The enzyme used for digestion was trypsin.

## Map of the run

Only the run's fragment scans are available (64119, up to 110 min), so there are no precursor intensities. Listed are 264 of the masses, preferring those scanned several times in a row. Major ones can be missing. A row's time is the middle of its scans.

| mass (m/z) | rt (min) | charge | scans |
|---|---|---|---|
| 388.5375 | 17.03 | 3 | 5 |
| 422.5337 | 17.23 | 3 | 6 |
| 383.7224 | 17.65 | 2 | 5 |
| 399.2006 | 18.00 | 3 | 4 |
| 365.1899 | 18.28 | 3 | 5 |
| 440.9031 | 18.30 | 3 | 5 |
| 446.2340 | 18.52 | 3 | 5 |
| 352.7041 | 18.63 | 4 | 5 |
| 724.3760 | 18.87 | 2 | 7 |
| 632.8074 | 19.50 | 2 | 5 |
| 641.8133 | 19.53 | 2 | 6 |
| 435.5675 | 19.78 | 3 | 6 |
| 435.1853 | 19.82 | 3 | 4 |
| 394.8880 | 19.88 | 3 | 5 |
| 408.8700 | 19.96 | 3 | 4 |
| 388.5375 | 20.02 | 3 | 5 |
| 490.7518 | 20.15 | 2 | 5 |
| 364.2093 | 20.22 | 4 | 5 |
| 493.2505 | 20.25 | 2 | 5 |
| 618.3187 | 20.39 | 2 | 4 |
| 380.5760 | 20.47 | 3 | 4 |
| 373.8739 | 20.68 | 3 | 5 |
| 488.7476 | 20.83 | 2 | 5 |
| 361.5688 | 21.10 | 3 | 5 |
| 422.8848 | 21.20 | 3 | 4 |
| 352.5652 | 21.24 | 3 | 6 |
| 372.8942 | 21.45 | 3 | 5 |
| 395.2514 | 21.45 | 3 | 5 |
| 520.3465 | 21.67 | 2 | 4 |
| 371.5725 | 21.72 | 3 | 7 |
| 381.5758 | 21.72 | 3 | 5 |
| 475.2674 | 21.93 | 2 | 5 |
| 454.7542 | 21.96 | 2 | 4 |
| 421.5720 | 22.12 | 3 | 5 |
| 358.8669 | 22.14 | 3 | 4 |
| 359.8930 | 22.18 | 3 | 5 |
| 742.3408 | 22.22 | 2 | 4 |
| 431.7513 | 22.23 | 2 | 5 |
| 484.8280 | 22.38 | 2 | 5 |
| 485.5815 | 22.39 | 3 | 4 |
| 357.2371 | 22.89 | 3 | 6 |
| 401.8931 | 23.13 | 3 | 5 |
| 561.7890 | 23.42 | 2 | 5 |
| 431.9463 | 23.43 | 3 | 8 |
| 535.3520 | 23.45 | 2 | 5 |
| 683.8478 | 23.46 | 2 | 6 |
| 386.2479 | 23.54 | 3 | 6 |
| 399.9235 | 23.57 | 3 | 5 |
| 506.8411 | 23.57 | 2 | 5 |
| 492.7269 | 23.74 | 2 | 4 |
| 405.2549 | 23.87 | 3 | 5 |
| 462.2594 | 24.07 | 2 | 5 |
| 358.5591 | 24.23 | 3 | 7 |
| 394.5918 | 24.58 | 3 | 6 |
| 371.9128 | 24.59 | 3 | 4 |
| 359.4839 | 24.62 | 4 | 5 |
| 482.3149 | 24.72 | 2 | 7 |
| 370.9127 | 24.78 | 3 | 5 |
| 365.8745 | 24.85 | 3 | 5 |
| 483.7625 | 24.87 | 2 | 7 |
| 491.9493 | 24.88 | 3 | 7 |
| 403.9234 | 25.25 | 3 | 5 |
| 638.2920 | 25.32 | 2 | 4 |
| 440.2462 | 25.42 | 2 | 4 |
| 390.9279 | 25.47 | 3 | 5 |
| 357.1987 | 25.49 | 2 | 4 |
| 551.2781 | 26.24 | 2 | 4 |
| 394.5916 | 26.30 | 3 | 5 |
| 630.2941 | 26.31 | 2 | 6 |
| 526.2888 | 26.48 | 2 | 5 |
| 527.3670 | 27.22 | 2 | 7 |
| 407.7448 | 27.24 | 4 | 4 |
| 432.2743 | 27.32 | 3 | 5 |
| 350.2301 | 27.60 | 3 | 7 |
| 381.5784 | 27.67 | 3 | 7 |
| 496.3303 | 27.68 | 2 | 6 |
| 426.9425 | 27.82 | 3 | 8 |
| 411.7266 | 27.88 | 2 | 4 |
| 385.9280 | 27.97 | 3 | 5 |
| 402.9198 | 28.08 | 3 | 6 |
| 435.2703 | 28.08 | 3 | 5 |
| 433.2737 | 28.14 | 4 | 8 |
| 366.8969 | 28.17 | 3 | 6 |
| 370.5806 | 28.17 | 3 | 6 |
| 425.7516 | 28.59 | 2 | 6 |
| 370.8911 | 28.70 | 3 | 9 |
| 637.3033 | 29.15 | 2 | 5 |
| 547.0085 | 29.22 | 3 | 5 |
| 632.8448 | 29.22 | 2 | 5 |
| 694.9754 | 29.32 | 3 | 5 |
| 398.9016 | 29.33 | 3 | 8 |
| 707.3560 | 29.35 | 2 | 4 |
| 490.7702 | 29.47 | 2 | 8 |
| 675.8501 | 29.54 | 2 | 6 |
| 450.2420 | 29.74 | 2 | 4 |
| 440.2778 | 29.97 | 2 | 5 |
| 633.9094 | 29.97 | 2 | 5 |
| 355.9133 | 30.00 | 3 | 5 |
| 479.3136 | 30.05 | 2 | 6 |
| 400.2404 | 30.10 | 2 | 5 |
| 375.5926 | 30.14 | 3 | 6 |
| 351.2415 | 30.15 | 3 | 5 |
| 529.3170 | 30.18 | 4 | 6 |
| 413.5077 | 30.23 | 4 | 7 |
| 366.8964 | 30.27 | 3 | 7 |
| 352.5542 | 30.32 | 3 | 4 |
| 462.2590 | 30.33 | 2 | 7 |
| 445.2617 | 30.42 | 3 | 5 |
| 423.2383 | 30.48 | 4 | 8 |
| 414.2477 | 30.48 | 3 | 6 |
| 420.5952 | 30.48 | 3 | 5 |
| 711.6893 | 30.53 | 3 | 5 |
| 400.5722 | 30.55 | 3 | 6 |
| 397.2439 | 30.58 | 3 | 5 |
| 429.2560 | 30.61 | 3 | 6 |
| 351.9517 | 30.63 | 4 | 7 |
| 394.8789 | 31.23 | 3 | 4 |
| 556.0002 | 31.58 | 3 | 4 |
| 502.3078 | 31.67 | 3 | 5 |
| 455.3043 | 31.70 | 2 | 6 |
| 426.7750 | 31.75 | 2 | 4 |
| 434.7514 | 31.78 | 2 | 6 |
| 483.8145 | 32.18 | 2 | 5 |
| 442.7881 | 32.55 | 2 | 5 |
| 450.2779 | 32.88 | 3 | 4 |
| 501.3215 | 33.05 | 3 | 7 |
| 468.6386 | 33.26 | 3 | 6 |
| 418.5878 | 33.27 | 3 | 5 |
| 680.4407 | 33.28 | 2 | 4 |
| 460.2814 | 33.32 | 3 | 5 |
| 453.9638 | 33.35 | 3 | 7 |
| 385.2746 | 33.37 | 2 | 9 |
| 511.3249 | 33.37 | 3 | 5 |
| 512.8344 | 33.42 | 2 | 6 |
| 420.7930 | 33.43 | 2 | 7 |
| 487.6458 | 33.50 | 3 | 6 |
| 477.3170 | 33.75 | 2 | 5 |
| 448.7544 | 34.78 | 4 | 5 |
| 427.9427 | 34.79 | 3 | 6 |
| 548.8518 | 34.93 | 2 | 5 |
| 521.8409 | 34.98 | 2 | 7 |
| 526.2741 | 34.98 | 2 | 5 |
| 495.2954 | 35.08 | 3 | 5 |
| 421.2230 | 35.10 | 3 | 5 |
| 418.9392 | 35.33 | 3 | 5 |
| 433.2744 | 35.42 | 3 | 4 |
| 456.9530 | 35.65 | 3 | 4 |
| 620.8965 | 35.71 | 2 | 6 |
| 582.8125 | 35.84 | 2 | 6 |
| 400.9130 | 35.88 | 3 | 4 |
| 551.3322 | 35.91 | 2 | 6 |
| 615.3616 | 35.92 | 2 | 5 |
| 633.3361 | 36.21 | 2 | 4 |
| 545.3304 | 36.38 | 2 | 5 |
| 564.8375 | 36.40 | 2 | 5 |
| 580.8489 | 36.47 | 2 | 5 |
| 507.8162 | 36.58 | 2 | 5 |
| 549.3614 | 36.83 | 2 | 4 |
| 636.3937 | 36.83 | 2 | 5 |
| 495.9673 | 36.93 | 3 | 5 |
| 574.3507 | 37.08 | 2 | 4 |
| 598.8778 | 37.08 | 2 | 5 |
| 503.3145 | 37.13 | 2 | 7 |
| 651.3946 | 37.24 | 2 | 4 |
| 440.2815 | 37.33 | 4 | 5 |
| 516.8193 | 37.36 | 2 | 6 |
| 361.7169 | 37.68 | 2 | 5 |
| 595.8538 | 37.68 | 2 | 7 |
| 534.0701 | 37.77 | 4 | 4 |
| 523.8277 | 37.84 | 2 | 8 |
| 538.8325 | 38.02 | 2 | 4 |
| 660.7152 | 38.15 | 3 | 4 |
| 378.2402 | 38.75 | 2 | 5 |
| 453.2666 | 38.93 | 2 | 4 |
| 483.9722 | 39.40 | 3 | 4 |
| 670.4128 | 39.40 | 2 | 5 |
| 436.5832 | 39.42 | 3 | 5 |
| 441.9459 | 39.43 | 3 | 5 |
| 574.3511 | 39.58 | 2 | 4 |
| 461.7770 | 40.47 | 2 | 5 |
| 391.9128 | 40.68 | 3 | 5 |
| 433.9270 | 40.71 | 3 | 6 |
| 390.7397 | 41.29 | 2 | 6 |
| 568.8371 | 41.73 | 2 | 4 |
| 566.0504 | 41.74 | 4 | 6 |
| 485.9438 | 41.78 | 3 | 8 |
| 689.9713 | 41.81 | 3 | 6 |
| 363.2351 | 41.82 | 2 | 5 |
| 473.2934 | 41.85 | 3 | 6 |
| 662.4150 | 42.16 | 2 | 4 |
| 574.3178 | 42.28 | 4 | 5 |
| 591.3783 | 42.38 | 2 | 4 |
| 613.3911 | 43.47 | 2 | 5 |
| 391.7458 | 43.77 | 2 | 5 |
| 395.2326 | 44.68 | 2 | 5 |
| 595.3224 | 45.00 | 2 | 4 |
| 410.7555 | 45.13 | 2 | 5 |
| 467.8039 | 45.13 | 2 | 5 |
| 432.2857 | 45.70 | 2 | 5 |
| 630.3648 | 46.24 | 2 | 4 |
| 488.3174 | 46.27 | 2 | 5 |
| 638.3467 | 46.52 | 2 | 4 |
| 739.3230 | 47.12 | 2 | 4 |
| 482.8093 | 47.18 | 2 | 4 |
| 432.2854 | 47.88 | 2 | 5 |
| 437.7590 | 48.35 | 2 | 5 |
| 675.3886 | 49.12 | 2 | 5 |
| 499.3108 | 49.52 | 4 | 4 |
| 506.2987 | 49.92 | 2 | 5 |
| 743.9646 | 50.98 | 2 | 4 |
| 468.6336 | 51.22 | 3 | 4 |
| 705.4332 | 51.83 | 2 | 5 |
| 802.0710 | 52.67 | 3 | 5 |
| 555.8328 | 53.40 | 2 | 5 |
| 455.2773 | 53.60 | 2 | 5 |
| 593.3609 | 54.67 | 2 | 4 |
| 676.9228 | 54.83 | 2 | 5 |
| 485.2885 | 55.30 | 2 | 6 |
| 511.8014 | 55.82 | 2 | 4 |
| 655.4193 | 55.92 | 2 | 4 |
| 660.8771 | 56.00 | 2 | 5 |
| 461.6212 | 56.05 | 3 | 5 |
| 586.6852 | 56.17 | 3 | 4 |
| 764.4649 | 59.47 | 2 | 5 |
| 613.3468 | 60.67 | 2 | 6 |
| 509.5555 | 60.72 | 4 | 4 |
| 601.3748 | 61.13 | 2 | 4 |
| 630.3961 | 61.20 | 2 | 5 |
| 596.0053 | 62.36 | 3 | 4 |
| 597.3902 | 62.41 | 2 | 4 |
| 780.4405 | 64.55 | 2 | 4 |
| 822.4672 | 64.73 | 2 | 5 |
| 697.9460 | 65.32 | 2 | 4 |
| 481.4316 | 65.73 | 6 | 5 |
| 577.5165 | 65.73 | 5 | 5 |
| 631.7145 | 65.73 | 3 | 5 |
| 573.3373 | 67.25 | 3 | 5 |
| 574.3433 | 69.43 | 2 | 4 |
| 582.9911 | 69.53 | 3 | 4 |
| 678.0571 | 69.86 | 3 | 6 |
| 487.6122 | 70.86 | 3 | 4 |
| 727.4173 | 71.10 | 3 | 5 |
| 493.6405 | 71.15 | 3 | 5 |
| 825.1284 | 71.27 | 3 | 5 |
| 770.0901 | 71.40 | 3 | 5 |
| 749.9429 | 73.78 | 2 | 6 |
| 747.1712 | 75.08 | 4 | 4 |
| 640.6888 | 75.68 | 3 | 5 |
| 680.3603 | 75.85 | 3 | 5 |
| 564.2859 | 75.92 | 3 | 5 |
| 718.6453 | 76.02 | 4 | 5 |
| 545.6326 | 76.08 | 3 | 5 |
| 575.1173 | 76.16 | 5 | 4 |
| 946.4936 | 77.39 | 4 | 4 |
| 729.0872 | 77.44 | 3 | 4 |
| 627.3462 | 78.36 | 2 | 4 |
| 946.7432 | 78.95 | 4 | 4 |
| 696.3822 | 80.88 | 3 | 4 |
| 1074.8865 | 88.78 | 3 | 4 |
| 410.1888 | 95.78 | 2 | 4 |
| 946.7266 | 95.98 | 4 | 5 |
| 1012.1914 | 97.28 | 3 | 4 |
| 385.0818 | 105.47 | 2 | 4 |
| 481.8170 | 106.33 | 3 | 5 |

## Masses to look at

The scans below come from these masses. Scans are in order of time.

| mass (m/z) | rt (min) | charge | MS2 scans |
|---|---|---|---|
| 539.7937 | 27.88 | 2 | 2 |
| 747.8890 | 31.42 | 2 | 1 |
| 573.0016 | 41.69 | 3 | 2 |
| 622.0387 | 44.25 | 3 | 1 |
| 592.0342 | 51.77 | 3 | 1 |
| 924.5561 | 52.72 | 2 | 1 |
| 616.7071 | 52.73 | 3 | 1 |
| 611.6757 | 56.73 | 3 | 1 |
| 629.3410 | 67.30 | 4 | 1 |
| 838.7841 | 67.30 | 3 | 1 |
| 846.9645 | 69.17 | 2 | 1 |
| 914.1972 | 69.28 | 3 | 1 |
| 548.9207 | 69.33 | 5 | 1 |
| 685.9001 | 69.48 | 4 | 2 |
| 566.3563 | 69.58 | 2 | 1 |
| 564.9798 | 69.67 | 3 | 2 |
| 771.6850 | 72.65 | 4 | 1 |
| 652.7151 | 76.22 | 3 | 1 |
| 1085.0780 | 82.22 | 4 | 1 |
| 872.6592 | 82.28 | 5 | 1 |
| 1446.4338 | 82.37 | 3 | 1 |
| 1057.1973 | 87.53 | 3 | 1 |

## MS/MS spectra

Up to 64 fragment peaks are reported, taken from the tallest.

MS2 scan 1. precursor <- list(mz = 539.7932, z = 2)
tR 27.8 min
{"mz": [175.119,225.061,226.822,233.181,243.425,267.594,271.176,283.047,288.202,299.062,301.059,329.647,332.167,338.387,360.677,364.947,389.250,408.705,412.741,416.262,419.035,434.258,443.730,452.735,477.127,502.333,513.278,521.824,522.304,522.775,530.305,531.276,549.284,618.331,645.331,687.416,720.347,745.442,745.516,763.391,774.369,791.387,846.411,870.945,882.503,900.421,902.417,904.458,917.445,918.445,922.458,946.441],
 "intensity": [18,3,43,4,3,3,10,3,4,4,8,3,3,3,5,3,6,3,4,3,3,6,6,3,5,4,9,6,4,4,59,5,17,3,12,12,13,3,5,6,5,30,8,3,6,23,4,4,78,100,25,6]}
Fragment matches: 175.12 y1; 288.20 y2; 416.26 y4; 530.31 y5; 645.33 y6; 434.26 b1; 549.28 b2; 720.35 b4; 791.39 b5; 271.18 y2-NH3; 513.28 y5-NH3; 763.39 a5; 531.28 parent-NH3++
Plausible peptides:
  [+304.2071]-EDNGAIR: 0.99

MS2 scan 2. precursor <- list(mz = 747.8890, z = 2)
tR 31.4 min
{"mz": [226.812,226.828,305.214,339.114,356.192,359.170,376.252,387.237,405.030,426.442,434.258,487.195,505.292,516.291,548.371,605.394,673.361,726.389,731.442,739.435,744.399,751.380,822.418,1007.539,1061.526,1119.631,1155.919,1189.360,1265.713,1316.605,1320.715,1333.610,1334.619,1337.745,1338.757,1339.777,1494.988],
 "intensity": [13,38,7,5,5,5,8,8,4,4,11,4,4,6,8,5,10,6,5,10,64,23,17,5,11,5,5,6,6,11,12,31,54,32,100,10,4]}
Fragment matches: 673.36 y6; 744.40 y7; 1061.53 y10; 434.26 b1; 751.38 b4; 822.42 b5; 359.17 y3-NH3; 726.39 y7-H2O; 305.21 tag ion
Plausible peptides:
  [+304.2071]-ETTDAPVTNSR: 0.90

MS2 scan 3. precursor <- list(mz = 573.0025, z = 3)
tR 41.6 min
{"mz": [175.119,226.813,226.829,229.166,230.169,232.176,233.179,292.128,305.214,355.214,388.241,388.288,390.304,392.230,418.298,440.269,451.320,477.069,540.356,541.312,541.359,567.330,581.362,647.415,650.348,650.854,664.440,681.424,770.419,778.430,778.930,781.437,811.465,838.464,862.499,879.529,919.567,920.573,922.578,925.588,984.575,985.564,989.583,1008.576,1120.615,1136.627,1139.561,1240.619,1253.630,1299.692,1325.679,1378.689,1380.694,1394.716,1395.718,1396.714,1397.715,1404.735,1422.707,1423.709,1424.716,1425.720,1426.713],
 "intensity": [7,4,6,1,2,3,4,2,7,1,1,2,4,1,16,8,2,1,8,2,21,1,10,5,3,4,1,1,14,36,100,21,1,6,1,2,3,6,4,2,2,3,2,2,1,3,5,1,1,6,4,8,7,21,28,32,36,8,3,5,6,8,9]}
Fragment matches: 175.12 y1; 664.44 y3; 879.53 y5; 440.27 y5++; 1008.58 y6; 1136.63 y7; 1299.69 y8; 650.35 y8++; 418.30 b1; 581.36 b2; 838.46 b4; 647.42 y3-NH3; 388.24 y4-NH3++; 862.50 y5-NH3; 390.30 a1; 681.42 a3; 567.33 parent-NH3+++; 305.21 tag ion; 650.85 y8++ isotope
Plausible peptides:
  [+304.2071]-LYQESQGK[+304.2071]R: 0.99

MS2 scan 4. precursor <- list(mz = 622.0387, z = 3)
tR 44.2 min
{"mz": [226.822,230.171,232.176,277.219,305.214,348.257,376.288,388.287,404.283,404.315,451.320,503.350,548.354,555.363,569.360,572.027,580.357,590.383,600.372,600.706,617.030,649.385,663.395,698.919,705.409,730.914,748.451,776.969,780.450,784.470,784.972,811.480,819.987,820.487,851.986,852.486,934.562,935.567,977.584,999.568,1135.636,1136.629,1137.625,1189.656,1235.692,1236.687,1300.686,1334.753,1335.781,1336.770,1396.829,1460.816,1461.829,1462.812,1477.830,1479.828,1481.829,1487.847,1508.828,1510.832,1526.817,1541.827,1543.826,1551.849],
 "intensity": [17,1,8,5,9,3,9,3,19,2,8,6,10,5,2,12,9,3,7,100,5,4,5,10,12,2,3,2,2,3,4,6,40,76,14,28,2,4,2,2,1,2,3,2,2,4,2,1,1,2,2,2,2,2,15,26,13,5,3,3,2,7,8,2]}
Fragment matches: 451.32 y1; 580.36 y2; 1460.82 y7; 730.91 y7++; 404.28 b1; 503.35 b2; 590.38 b3; 705.41 b4; 569.36 b5++; 663.40 y3-CH4SO; 1396.83 y7-CH4SO; 698.92 y7-CH4SO++; 376.29 a1; 600.71 parent-CH4SO+++; 305.21 tag ion; 1461.83 y7 isotope
Plausible peptides:
  [+304.2071]-VVSDK[+304.2071]M[+15.9949]EK[+304.2071]: 0.90

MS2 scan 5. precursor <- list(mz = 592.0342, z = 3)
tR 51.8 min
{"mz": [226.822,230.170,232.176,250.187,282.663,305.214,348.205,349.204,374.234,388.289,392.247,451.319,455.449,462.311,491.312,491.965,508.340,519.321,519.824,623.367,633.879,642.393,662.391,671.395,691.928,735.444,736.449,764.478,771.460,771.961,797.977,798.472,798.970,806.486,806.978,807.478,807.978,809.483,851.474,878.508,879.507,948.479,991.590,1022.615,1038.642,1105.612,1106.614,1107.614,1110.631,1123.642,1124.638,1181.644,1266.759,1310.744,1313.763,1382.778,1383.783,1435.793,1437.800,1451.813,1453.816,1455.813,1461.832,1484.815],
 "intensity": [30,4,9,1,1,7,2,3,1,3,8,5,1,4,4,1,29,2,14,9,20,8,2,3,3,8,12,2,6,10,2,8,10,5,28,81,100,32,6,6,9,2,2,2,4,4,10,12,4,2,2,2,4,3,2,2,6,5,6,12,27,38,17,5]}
Fragment matches: 451.32 y1; 508.34 y2; 623.37 y3; 736.45 y4; 851.47 y5; 642.39 y6++; 691.93 y7++; 392.25 b1; 491.31 b2; 462.31 b3++; 1038.64 b4; 519.82 b4++; 1266.76 b6; 633.88 b6++; 662.39 b7++; 305.21 tag ion
Plausible peptides:
  [+304.2071]-SVK[+304.2071]DLDGK[+304.2071]: 0.99

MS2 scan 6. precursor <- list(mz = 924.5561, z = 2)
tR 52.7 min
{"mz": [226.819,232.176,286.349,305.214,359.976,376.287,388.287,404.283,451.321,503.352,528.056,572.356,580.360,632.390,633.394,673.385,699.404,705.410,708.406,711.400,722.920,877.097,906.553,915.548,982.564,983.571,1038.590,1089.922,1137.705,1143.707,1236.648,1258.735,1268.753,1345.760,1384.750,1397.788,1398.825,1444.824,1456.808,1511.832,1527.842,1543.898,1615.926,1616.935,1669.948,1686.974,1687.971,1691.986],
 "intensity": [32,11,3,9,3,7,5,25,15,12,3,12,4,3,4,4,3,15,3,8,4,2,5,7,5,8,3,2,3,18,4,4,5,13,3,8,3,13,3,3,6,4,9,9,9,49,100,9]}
Relative to scan 4, this peptide measures about 16.00 Da lighter. Shared peaks include that scan's b1, b2, b4, y1 and y2. Shifted by that mass, divided by the ion's charge: that scan's y7 to 1444.82, y7++ to 722.92.
Fragment matches: 451.32 y1; 580.36 y2; 711.40 y3; 1143.71 y4; 572.36 y4++; 1258.74 y5; 1345.76 y6; 673.39 y6++; 1444.82 y7; 722.92 y7++; 404.28 b1; 503.35 b2; 705.41 b4; 1137.71 b5; 1268.75 b6; 1397.79 b7; 699.40 b7++; 376.29 a1; 915.55 parent-H2O++; 305.21 tag ion
Plausible peptides:
  [+304.2071]-VVSDK[+304.2071]MEK[+304.2071]: 0.99

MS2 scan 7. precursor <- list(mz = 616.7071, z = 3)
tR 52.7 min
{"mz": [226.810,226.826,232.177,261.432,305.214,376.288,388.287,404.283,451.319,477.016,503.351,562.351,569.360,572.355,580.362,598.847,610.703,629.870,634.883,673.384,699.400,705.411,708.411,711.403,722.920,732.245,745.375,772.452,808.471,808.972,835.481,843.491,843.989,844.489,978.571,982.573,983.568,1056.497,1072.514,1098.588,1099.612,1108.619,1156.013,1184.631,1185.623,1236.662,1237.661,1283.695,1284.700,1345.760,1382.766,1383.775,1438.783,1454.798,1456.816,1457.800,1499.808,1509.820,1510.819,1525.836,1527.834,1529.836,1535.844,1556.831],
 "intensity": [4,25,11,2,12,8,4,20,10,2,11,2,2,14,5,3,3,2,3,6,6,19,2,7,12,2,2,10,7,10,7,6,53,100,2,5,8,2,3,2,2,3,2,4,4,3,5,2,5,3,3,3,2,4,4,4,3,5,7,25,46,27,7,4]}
Same neutral mass as scan 6, at another charge and at about the same time. Recurring here: scan 6's b7++, y1, y2, y3, y4++, y6, y6++ and y7++.
Fragment matches: 451.32 y1; 580.36 y2; 711.40 y3; 572.36 y4++; 629.87 y5++; 1345.76 y6; 673.38 y6++; 722.92 y7++; 404.28 b1; 503.35 b2; 705.41 b4; 569.36 b5++; 634.88 b6++; 699.40 b7++; 562.35 y2-H2O; 376.29 a1; 610.70 parent-H2O+++; 305.21 tag ion
Plausible peptides:
  [+304.2071]-VVSDK[+304.2071]MEK[+304.2071]: 0.99

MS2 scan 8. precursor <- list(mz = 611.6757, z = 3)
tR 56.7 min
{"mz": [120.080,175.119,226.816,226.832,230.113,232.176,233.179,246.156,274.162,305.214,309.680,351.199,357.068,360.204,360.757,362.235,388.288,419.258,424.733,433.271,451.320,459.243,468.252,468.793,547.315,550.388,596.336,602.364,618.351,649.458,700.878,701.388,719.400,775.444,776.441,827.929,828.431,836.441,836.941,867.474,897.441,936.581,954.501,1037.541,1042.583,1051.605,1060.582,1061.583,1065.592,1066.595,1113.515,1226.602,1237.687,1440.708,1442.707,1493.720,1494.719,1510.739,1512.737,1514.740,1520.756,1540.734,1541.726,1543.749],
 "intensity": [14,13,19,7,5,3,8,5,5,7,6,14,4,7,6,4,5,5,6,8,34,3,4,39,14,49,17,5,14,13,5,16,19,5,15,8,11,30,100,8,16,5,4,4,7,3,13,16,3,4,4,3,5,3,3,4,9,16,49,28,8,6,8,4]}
Fragment matches: 175.12 y1; 360.76 y3++; 936.58 y5; 468.79 y5++; 1051.61 y6; 1237.69 y7; 700.88 y8++; 362.24 b1; 433.27 b2; 596.34 b3; 897.44 b5; 1113.52 b7; 1226.60 b8; 305.21 tag ion
Plausible peptides:
  [+304.2071]-GAYWDSEIK[+304.2071]R: 0.99

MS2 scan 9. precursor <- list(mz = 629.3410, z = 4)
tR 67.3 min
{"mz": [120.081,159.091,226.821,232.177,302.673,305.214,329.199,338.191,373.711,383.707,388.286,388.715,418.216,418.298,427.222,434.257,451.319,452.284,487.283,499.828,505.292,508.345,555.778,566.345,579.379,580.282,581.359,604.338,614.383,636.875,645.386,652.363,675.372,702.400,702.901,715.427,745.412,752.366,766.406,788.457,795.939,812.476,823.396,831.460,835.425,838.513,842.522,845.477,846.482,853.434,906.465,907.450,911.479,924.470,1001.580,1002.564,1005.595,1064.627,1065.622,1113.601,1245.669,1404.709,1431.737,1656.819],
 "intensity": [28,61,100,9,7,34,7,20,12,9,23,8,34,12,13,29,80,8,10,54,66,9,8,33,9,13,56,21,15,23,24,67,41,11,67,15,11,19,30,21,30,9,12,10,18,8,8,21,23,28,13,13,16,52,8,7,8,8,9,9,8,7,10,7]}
Fragment matches: 451.32 y1; 566.35 y2; 499.83 y3++; 581.36 y4++; 645.39 y5++; 702.90 y6++; 795.94 y7++; 831.46 y8++; 434.26 b1; 505.29 b2; 652.36 b3; 766.41 b4; 853.43 b5; 924.47 b6; 636.88 y5-NH3++; 487.28 b2-H2O; 835.43 b5-H2O; 906.47 b6-H2O; 907.45 b6-NH3; 120.08 imm(F); 159.09 imm(W); 305.21 tag ion
Plausible peptides:
  [+304.2071]-EAFNSAWDQYK[+304.2071]DK[+304.2071]: 0.99

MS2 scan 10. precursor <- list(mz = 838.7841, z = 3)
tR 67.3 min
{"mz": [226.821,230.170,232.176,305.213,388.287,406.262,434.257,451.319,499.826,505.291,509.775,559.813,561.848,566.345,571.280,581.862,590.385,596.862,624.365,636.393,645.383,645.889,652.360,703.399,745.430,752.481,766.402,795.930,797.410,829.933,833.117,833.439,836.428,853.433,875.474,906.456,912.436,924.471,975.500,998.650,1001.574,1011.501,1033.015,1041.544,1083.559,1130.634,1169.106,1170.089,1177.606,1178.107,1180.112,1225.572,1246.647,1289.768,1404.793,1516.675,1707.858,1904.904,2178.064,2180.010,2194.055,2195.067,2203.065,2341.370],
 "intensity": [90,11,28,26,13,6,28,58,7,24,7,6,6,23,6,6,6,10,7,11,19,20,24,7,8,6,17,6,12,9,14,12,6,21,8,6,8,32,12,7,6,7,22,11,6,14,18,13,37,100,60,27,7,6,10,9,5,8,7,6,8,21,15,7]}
Same neutral mass as scan 9, at another charge and at about the same time. Shared peaks include scan 9's b4, b5, b6, y1, y2, y3++, y5++ and y7++.
Fragment matches: 451.32 y1; 566.35 y2; 998.65 y3; 499.83 y3++; 1289.77 y5; 645.38 y5++; 1404.79 y6; 795.93 y7++; 434.26 b1; 505.29 b2; 652.36 b3; 766.40 b4; 853.43 b5; 924.47 b6; 1225.57 b8; 906.46 b6-H2O; 406.26 a1; 624.37 a3; 833.12 parent-NH3+++; 305.21 tag ion; 645.89 y5++ isotope
Plausible peptides:
  [+304.2071]-EAFNSAWDQYK[+304.2071]DK[+304.2071]: 0.99

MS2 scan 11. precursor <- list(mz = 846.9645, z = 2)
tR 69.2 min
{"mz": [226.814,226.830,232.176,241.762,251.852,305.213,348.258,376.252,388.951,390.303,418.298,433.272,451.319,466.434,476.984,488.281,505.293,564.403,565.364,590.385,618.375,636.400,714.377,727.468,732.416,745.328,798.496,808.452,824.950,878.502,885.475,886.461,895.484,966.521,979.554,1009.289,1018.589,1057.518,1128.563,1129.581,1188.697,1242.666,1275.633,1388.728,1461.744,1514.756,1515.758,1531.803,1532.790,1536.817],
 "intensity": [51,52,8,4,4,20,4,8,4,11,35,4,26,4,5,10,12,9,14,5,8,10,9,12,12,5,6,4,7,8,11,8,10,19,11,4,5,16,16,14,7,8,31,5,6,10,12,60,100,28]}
Fragment matches: 488.28 y4; 714.38 y6; 886.46 y8; 1057.52 y10; 1128.56 y11; 1275.63 y12; 418.30 b1; 565.36 b2; 636.40 b3; 878.50 b6; 979.55 b7; 390.30 a1; 305.21 tag ion
Plausible peptides:
  [+304.2071]-LFAGNATPELAQ[+0.9840]R: 0.95

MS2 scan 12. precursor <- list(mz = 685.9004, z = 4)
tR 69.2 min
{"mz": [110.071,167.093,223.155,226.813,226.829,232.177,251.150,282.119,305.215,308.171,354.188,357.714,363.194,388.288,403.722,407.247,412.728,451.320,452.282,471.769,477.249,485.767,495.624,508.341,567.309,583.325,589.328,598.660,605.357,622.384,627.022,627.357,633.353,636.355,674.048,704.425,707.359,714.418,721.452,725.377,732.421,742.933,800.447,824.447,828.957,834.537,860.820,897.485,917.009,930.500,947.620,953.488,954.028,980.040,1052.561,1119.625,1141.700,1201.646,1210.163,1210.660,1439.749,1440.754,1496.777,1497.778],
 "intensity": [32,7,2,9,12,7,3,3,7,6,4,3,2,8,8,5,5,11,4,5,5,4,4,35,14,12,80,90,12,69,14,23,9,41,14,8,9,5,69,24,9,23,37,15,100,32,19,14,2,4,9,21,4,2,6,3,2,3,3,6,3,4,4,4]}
Fragment matches: 451.32 y1; 508.34 y2; 622.38 y3; 721.45 y4; 834.54 y5; 947.62 y6; 1141.70 y8; 452.28 b1; 567.31 b2; 725.38 b4; 824.45 b5; 953.49 b6; 1052.56 b7; 742.93 b8++; 800.45 b9++; 828.96 b10++; 897.49 b11++; 598.66 b11+++; 954.03 b12++; 636.36 b12+++; 674.05 b13+++; 605.36 y3-NH3; 704.43 y4-NH3; 223.16 internal HL-CO; 251.15 internal HL; 308.17 internal GHL; 110.07 imm(H); 305.22 tag ion
Plausible peptides:
  [+304.2071]-FDGTVEVK[+304.2071]DGHLIVNGK[+304.2071]: 0.99

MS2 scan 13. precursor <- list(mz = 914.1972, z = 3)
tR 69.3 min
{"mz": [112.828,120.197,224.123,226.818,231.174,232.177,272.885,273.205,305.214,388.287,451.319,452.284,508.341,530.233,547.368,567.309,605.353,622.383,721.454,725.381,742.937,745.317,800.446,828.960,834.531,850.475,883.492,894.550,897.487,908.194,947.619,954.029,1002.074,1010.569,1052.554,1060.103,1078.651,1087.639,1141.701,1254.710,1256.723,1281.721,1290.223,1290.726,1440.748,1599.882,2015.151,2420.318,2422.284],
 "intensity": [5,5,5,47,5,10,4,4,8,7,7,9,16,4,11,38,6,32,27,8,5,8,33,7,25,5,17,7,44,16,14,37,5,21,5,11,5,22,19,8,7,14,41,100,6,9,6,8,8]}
The same neutral mass as scan 12, in a different charge state and at about the same time. Recurring here: that scan's b12++, y1, y2, y3, y4, y5, y6 and y8.
Fragment matches: 451.32 y1; 508.34 y2; 622.38 y3; 721.45 y4; 834.53 y5; 947.62 y6; 1141.70 y8; 1256.72 y9; 894.55 y11++; 1087.64 y15++; 452.28 b1; 567.31 b2; 725.38 b4; 1052.55 b7; 742.94 b8++; 1599.88 b9; 800.45 b9++; 828.96 b10++; 897.49 b11++; 954.03 b12++; 1010.57 b13++; 1060.10 b14++; 605.35 y3-NH3; 908.19 parent-H2O+++; 305.21 tag ion
Plausible peptides:
  [+304.2071]-FDGTVEVK[+304.2071]DGHLIVNGK[+304.2071]: 0.99

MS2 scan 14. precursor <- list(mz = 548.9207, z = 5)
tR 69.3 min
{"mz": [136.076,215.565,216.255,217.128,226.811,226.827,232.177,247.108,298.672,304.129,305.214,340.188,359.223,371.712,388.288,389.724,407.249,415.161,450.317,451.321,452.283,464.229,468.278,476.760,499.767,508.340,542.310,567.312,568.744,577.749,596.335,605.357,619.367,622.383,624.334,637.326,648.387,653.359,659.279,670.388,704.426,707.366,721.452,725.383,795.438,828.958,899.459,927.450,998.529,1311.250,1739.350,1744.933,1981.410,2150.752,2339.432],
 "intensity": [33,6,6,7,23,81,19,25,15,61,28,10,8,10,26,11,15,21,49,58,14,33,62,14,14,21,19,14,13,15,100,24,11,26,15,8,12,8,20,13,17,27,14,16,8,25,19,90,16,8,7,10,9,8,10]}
The same neutral mass as scan 13, in a different charge state and at about the same time. Shared peaks include that scan's b1, b2, b4, b10++, y1, y2, y3 and y4.
Fragment matches: 451.32 y1; 508.34 y2; 622.38 y3; 721.45 y4; 452.28 b1; 567.31 b2; 624.33 b3; 725.38 b4; 828.96 b10++; 605.36 y3-NH3; 704.43 y4-NH3; 707.37 b4-H2O; 596.34 a3; 305.21 tag ion
Plausible peptides:
  [+304.2071]-FDGTVEVK[+304.2071]DGHLIVNGK[+304.2071]: 0.99

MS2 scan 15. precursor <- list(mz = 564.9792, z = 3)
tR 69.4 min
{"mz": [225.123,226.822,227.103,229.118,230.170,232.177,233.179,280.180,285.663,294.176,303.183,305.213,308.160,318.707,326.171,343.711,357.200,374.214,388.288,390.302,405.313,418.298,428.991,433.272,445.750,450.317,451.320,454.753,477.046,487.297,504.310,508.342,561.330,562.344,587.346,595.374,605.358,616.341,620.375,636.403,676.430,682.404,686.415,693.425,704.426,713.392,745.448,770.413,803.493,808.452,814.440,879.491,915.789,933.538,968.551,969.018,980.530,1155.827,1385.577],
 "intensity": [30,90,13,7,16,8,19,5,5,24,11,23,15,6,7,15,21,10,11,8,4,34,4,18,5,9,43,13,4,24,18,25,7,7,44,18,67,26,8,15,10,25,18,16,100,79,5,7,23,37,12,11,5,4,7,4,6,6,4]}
Fragment matches: 374.21 y3; 487.30 y4; 616.34 y5; 713.39 y6; 357.20 y6++; 814.44 y7; 418.30 b1; 636.40 b3; 693.43 b4; 808.45 b5; 879.49 b6; 980.53 b7; 390.30 a1; 305.21 tag ion
Plausible peptides:
  [+304.2071]-LFAGN[+0.9840]ATPELAQR: 0.99

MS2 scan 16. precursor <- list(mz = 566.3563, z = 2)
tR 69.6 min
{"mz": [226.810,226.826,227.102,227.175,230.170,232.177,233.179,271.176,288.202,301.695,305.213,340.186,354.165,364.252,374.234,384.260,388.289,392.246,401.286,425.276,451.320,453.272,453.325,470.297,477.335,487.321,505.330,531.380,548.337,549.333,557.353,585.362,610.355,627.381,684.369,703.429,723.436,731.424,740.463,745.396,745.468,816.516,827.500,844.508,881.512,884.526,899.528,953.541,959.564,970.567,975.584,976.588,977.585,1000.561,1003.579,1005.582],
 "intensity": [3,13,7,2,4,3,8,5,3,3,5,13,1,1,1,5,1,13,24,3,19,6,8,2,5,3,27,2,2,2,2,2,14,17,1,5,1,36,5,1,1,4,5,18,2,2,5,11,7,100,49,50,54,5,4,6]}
Fragment matches: 288.20 y2; 401.29 y3; 627.38 y5; 740.46 y6; 392.25 b1; 505.33 b2; 731.42 b4; 844.51 b5; 271.18 y2-NH3; 384.26 y3-NH3; 610.36 y5-NH3; 723.44 y6-NH3; 487.32 b2-H2O; 364.25 a1; 477.34 a2; 703.43 a4; 816.52 a5; 557.35 parent-H2O++; 340.19 internal IPE; 453.27 internal IPEL; 305.21 tag ion
Plausible peptides:
  [+304.2071]-SIPELLR: 0.75
  [+304.2071]-SLPELIR: 0.10
  something else: 0.15

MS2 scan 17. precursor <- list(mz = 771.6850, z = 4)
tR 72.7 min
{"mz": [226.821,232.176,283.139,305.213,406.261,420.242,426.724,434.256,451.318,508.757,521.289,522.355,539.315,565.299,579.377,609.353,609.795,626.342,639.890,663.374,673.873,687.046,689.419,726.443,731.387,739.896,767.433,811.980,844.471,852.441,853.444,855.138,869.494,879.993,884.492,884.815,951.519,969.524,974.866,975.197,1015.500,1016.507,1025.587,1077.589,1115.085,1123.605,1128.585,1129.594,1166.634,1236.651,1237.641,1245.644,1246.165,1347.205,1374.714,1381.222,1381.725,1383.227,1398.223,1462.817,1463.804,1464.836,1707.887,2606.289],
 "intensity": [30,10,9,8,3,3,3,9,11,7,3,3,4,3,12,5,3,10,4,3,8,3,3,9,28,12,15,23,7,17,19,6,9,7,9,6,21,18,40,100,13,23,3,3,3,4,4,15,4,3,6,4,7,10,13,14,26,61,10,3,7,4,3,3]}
Fragment matches: 451.32 y1; 522.36 y2; 579.38 y3; 726.44 y4; 1025.59 y7; 663.37 y10++; 811.98 y13++; 869.49 y14++; 434.26 b1; 521.29 b2; 609.35 b5++; 673.87 b6++; 731.39 b7++; 844.47 b9++; 879.99 b10++; 687.05 b13+++; 406.26 a1; 767.43 parent-NH3++++; 305.21 tag ion
Plausible peptides:
  [+304.2071]-ESYTK[+304.2071]EDLLASGRGELFGAK[+304.2071]: 0.99

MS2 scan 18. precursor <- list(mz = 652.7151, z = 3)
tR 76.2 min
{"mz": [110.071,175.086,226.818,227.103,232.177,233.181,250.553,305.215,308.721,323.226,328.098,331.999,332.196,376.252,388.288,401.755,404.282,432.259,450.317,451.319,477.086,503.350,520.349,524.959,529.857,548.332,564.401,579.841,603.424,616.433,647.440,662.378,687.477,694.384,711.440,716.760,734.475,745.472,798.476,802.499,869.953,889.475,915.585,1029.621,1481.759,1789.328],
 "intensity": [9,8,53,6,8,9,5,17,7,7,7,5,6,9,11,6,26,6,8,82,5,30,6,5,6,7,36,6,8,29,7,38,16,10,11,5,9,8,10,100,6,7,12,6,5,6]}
Fragment matches: 451.32 y1; 564.40 y2; 711.44 y3; 798.48 y4; 404.28 b1; 503.35 b2; 616.43 b3; 687.48 b4; 802.50 b5; 915.59 b6; 1029.62 b7; 647.44 y3-CH4SO; 734.48 y4-CH4SO; 305.22 tag ion
Plausible peptides:
  [+304.2071]-VVLADINESM[+15.9949]LK[+304.2071]: 0.99

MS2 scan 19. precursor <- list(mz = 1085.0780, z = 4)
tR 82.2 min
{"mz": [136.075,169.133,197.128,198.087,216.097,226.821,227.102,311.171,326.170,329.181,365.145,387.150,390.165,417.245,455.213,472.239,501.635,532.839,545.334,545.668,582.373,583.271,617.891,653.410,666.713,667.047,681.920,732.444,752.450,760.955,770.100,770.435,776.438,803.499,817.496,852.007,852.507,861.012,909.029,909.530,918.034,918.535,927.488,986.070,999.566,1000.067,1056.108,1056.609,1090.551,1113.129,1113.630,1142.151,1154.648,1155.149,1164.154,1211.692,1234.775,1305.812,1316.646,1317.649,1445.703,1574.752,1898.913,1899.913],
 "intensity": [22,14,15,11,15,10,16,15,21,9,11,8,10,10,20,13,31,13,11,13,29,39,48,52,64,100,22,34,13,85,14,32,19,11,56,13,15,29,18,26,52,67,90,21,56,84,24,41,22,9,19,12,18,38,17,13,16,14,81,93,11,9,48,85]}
Fragment matches: 417.25 y3; 927.49 y8; 1090.55 y9; 1316.65 y11; 1898.91 y16; 532.84 b5++; 582.37 b6++; 1234.78 b7; 617.89 b7++; 1305.81 b8; 653.41 b8++; 681.92 b9++; 732.44 b10++; 760.96 b11++; 817.50 b12++; 861.01 b13++; 918.03 b14++; 999.57 b15++; 1056.11 b16++; 1113.13 b17++; 852.01 b13-H2O++; 852.51 b13-NH3++; 909.03 b14-H2O++; 1154.65 b18-H2O++; 1155.15 b18-NH3++; 1211.69 b19-NH3++; 169.13 internal PV-CO; 197.13 internal PV; 198.09 internal NT-H2O; 216.10 internal NT; 227.10 internal PE; 311.17 internal INT-H2O; 326.17 internal PVE; 329.18 internal INT; 365.15 internal SNY; 387.15 internal EEQ; 390.17 internal PEY; 455.21 internal PVEE; 583.27 internal PVEEQ; 136.08 imm(Y); 909.53 b14-H2O++ isotope; 918.54 b14++ isotope; 1000.07 b15++ isotope; 1056.61 b16++ isotope; 1113.63 b17++ isotope; 1317.65 y11 isotope; 1899.91 y16 isotope
Plausible peptides:
  [+304.2071]-K[+304.2071]GGVNVAAGTGISNYINTIPVEEQPEYPGNLELER: 0.99

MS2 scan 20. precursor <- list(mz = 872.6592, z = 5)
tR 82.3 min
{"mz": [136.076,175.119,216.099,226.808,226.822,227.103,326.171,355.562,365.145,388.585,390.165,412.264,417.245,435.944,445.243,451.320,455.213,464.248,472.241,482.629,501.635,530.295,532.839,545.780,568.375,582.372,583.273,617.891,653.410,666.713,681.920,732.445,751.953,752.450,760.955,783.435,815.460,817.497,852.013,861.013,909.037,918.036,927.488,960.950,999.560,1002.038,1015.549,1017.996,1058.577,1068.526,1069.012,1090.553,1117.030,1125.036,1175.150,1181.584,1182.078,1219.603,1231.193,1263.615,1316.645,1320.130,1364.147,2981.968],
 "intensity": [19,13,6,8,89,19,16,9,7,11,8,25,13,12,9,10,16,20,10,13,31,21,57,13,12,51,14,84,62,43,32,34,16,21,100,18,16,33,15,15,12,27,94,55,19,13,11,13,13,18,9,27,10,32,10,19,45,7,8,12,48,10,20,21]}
Against scan 19, the neutral mass is about 21.98 Da heavier. The peaks in common include that scan's b12++, b13++, b14++, b15++, y3, y8, y9 and y11.
Fragment matches: 175.12 y1; 417.25 y3; 927.49 y8; 464.25 y8++; 1090.55 y9; 545.78 y9++; 1219.60 y10; 1316.65 y11; 960.95 y16++; 1125.04 y19++; 1181.58 y20++; 1320.13 y22++; 532.84 b5++; 582.37 b6++; 617.89 b7++; 653.41 b8++; 681.92 b9++; 732.45 b10++; 760.96 b11++; 817.50 b12++; 861.01 b13++; 918.04 b14++; 999.56 b15++; 751.95 b11-H2O++; 852.01 b13-H2O++; 909.04 b14-H2O++; 216.10 internal NT; 227.10 internal PE; 365.15 internal SNY; 390.17 internal PEY; 136.08 imm(Y); 752.45 b11-H2O++ isotope; 1182.08 y20++ isotope
Plausible peptides:
  [+304.2071]-K[+304.2071]GGVNVAAGTGISNYINTIPVEEQPEYPGNLELER, carrying a sodium ion in place of a proton (+21.982 Da) at an undetermined site: 0.90

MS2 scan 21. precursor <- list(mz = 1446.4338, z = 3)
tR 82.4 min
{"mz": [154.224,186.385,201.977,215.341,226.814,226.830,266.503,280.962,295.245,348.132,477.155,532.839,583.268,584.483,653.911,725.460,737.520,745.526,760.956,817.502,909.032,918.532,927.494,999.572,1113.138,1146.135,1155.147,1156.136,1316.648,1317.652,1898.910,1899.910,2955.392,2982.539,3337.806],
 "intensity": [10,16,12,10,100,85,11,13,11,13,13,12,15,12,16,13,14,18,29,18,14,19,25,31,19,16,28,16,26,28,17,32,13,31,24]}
Same neutral mass as scan 19, at another charge and at about the same time. The peaks in common include scan 19's b5++, b11++, b12++, b15++, b17++, y8, y11 and y16.
Fragment matches: 927.49 y8; 1316.65 y11; 1898.91 y16; 737.52 b1; 532.84 b5++; 760.96 b11++; 817.50 b12++; 999.57 b15++; 1113.14 b17++; 909.03 b14-H2O++; 1155.15 b18-NH3++; 1317.65 y11 isotope; 1899.91 y16 isotope
Plausible peptides:
  [+304.2071]-K[+304.2071]GGVNVAAGTGISNYINTIPVEEQPEYPGNLELER: 0.90

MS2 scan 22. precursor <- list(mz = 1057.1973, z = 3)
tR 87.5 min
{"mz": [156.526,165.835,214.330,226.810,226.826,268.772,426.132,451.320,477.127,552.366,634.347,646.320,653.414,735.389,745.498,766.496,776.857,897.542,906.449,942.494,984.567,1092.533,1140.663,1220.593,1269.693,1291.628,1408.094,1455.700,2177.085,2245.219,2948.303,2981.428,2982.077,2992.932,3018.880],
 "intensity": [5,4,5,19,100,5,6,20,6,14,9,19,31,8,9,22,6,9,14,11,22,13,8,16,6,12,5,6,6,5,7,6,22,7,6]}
Fragment matches: 451.32 y1; 552.37 y2; 653.41 y3; 766.50 y4; 897.54 y5; 984.57 y6; 1140.66 y8; 1269.69 y9; 634.35 b3; 735.39 b4; 906.45 b6; 1092.53 b7; 1220.59 b8; 1291.63 b9; 426.13 internal YDM[+15.9949]
Plausible peptides:
  [+304.2071]-NSQTGNWQAYDM[+15.9949]IAEGVSMITTK[+304.2071]: 0.99

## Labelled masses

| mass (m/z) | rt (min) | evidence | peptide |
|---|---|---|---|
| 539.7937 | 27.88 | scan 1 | [+304.2071]-EDNGAIR |
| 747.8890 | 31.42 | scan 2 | [+304.2071]-ETTDAPVTNSR |
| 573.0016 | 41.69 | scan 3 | [+304.2071]-LYQESQGK[+304.2071]R |
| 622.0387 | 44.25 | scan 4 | [+304.2071]-VVSDK[+304.2071]M[+15.9949]EK[+304.2071] |
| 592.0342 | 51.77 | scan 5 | [+304.2071]-SVK[+304.2071]DLDGK[+304.2071] |
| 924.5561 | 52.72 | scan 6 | [+304.2071]-VVSDK[+304.2071]MEK[+304.2071] |
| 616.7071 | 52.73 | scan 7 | [+304.2071]-VVSDK[+304.2071]MEK[+304.2071] |
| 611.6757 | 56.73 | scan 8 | [+304.2071]-GAYWDSEIK[+304.2071]R |
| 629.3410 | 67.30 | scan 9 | [+304.2071]-EAFNSAWDQYK[+304.2071]DK[+304.2071] |
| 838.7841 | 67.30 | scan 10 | [+304.2071]-EAFNSAWDQYK[+304.2071]DK[+304.2071] |
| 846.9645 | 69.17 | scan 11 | [+304.2071]-LFAGNATPELAQ[+0.9840]R |
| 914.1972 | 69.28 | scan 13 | [+304.2071]-FDGTVEVK[+304.2071]DGHLIVNGK[+304.2071] |
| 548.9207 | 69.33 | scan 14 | [+304.2071]-FDGTVEVK[+304.2071]DGHLIVNGK[+304.2071] |
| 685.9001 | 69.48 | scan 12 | [+304.2071]-FDGTVEVK[+304.2071]DGHLIVNGK[+304.2071] |
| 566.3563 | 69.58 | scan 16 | [+304.2071]-SIPELLR (I or L uncertain) |
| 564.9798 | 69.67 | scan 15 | [+304.2071]-LFAGN[+0.9840]ATPELAQR |
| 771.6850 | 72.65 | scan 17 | [+304.2071]-ESYTK[+304.2071]EDLLASGRGELFGAK[+304.2071] |
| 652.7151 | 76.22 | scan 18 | [+304.2071]-VVLADINESM[+15.9949]LK[+304.2071] |
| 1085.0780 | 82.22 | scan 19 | [+304.2071]-K[+304.2071]GGVNVAAGTGISNYINTIPVEEQPEYPGNLELER |
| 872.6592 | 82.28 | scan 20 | [+304.2071]-K[+304.2071]GGVNVAAGTGISNYINTIPVEEQPEYPGNLELER with a sodium ion in place of a proton (+21.982 Da) (unlocalised) |
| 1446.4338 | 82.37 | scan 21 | [+304.2071]-K[+304.2071]GGVNVAAGTGISNYINTIPVEEQPEYPGNLELER |
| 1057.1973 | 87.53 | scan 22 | [+304.2071]-NSQTGNWQAYDM[+15.9949]IAEGVSMITTK[+304.2071] |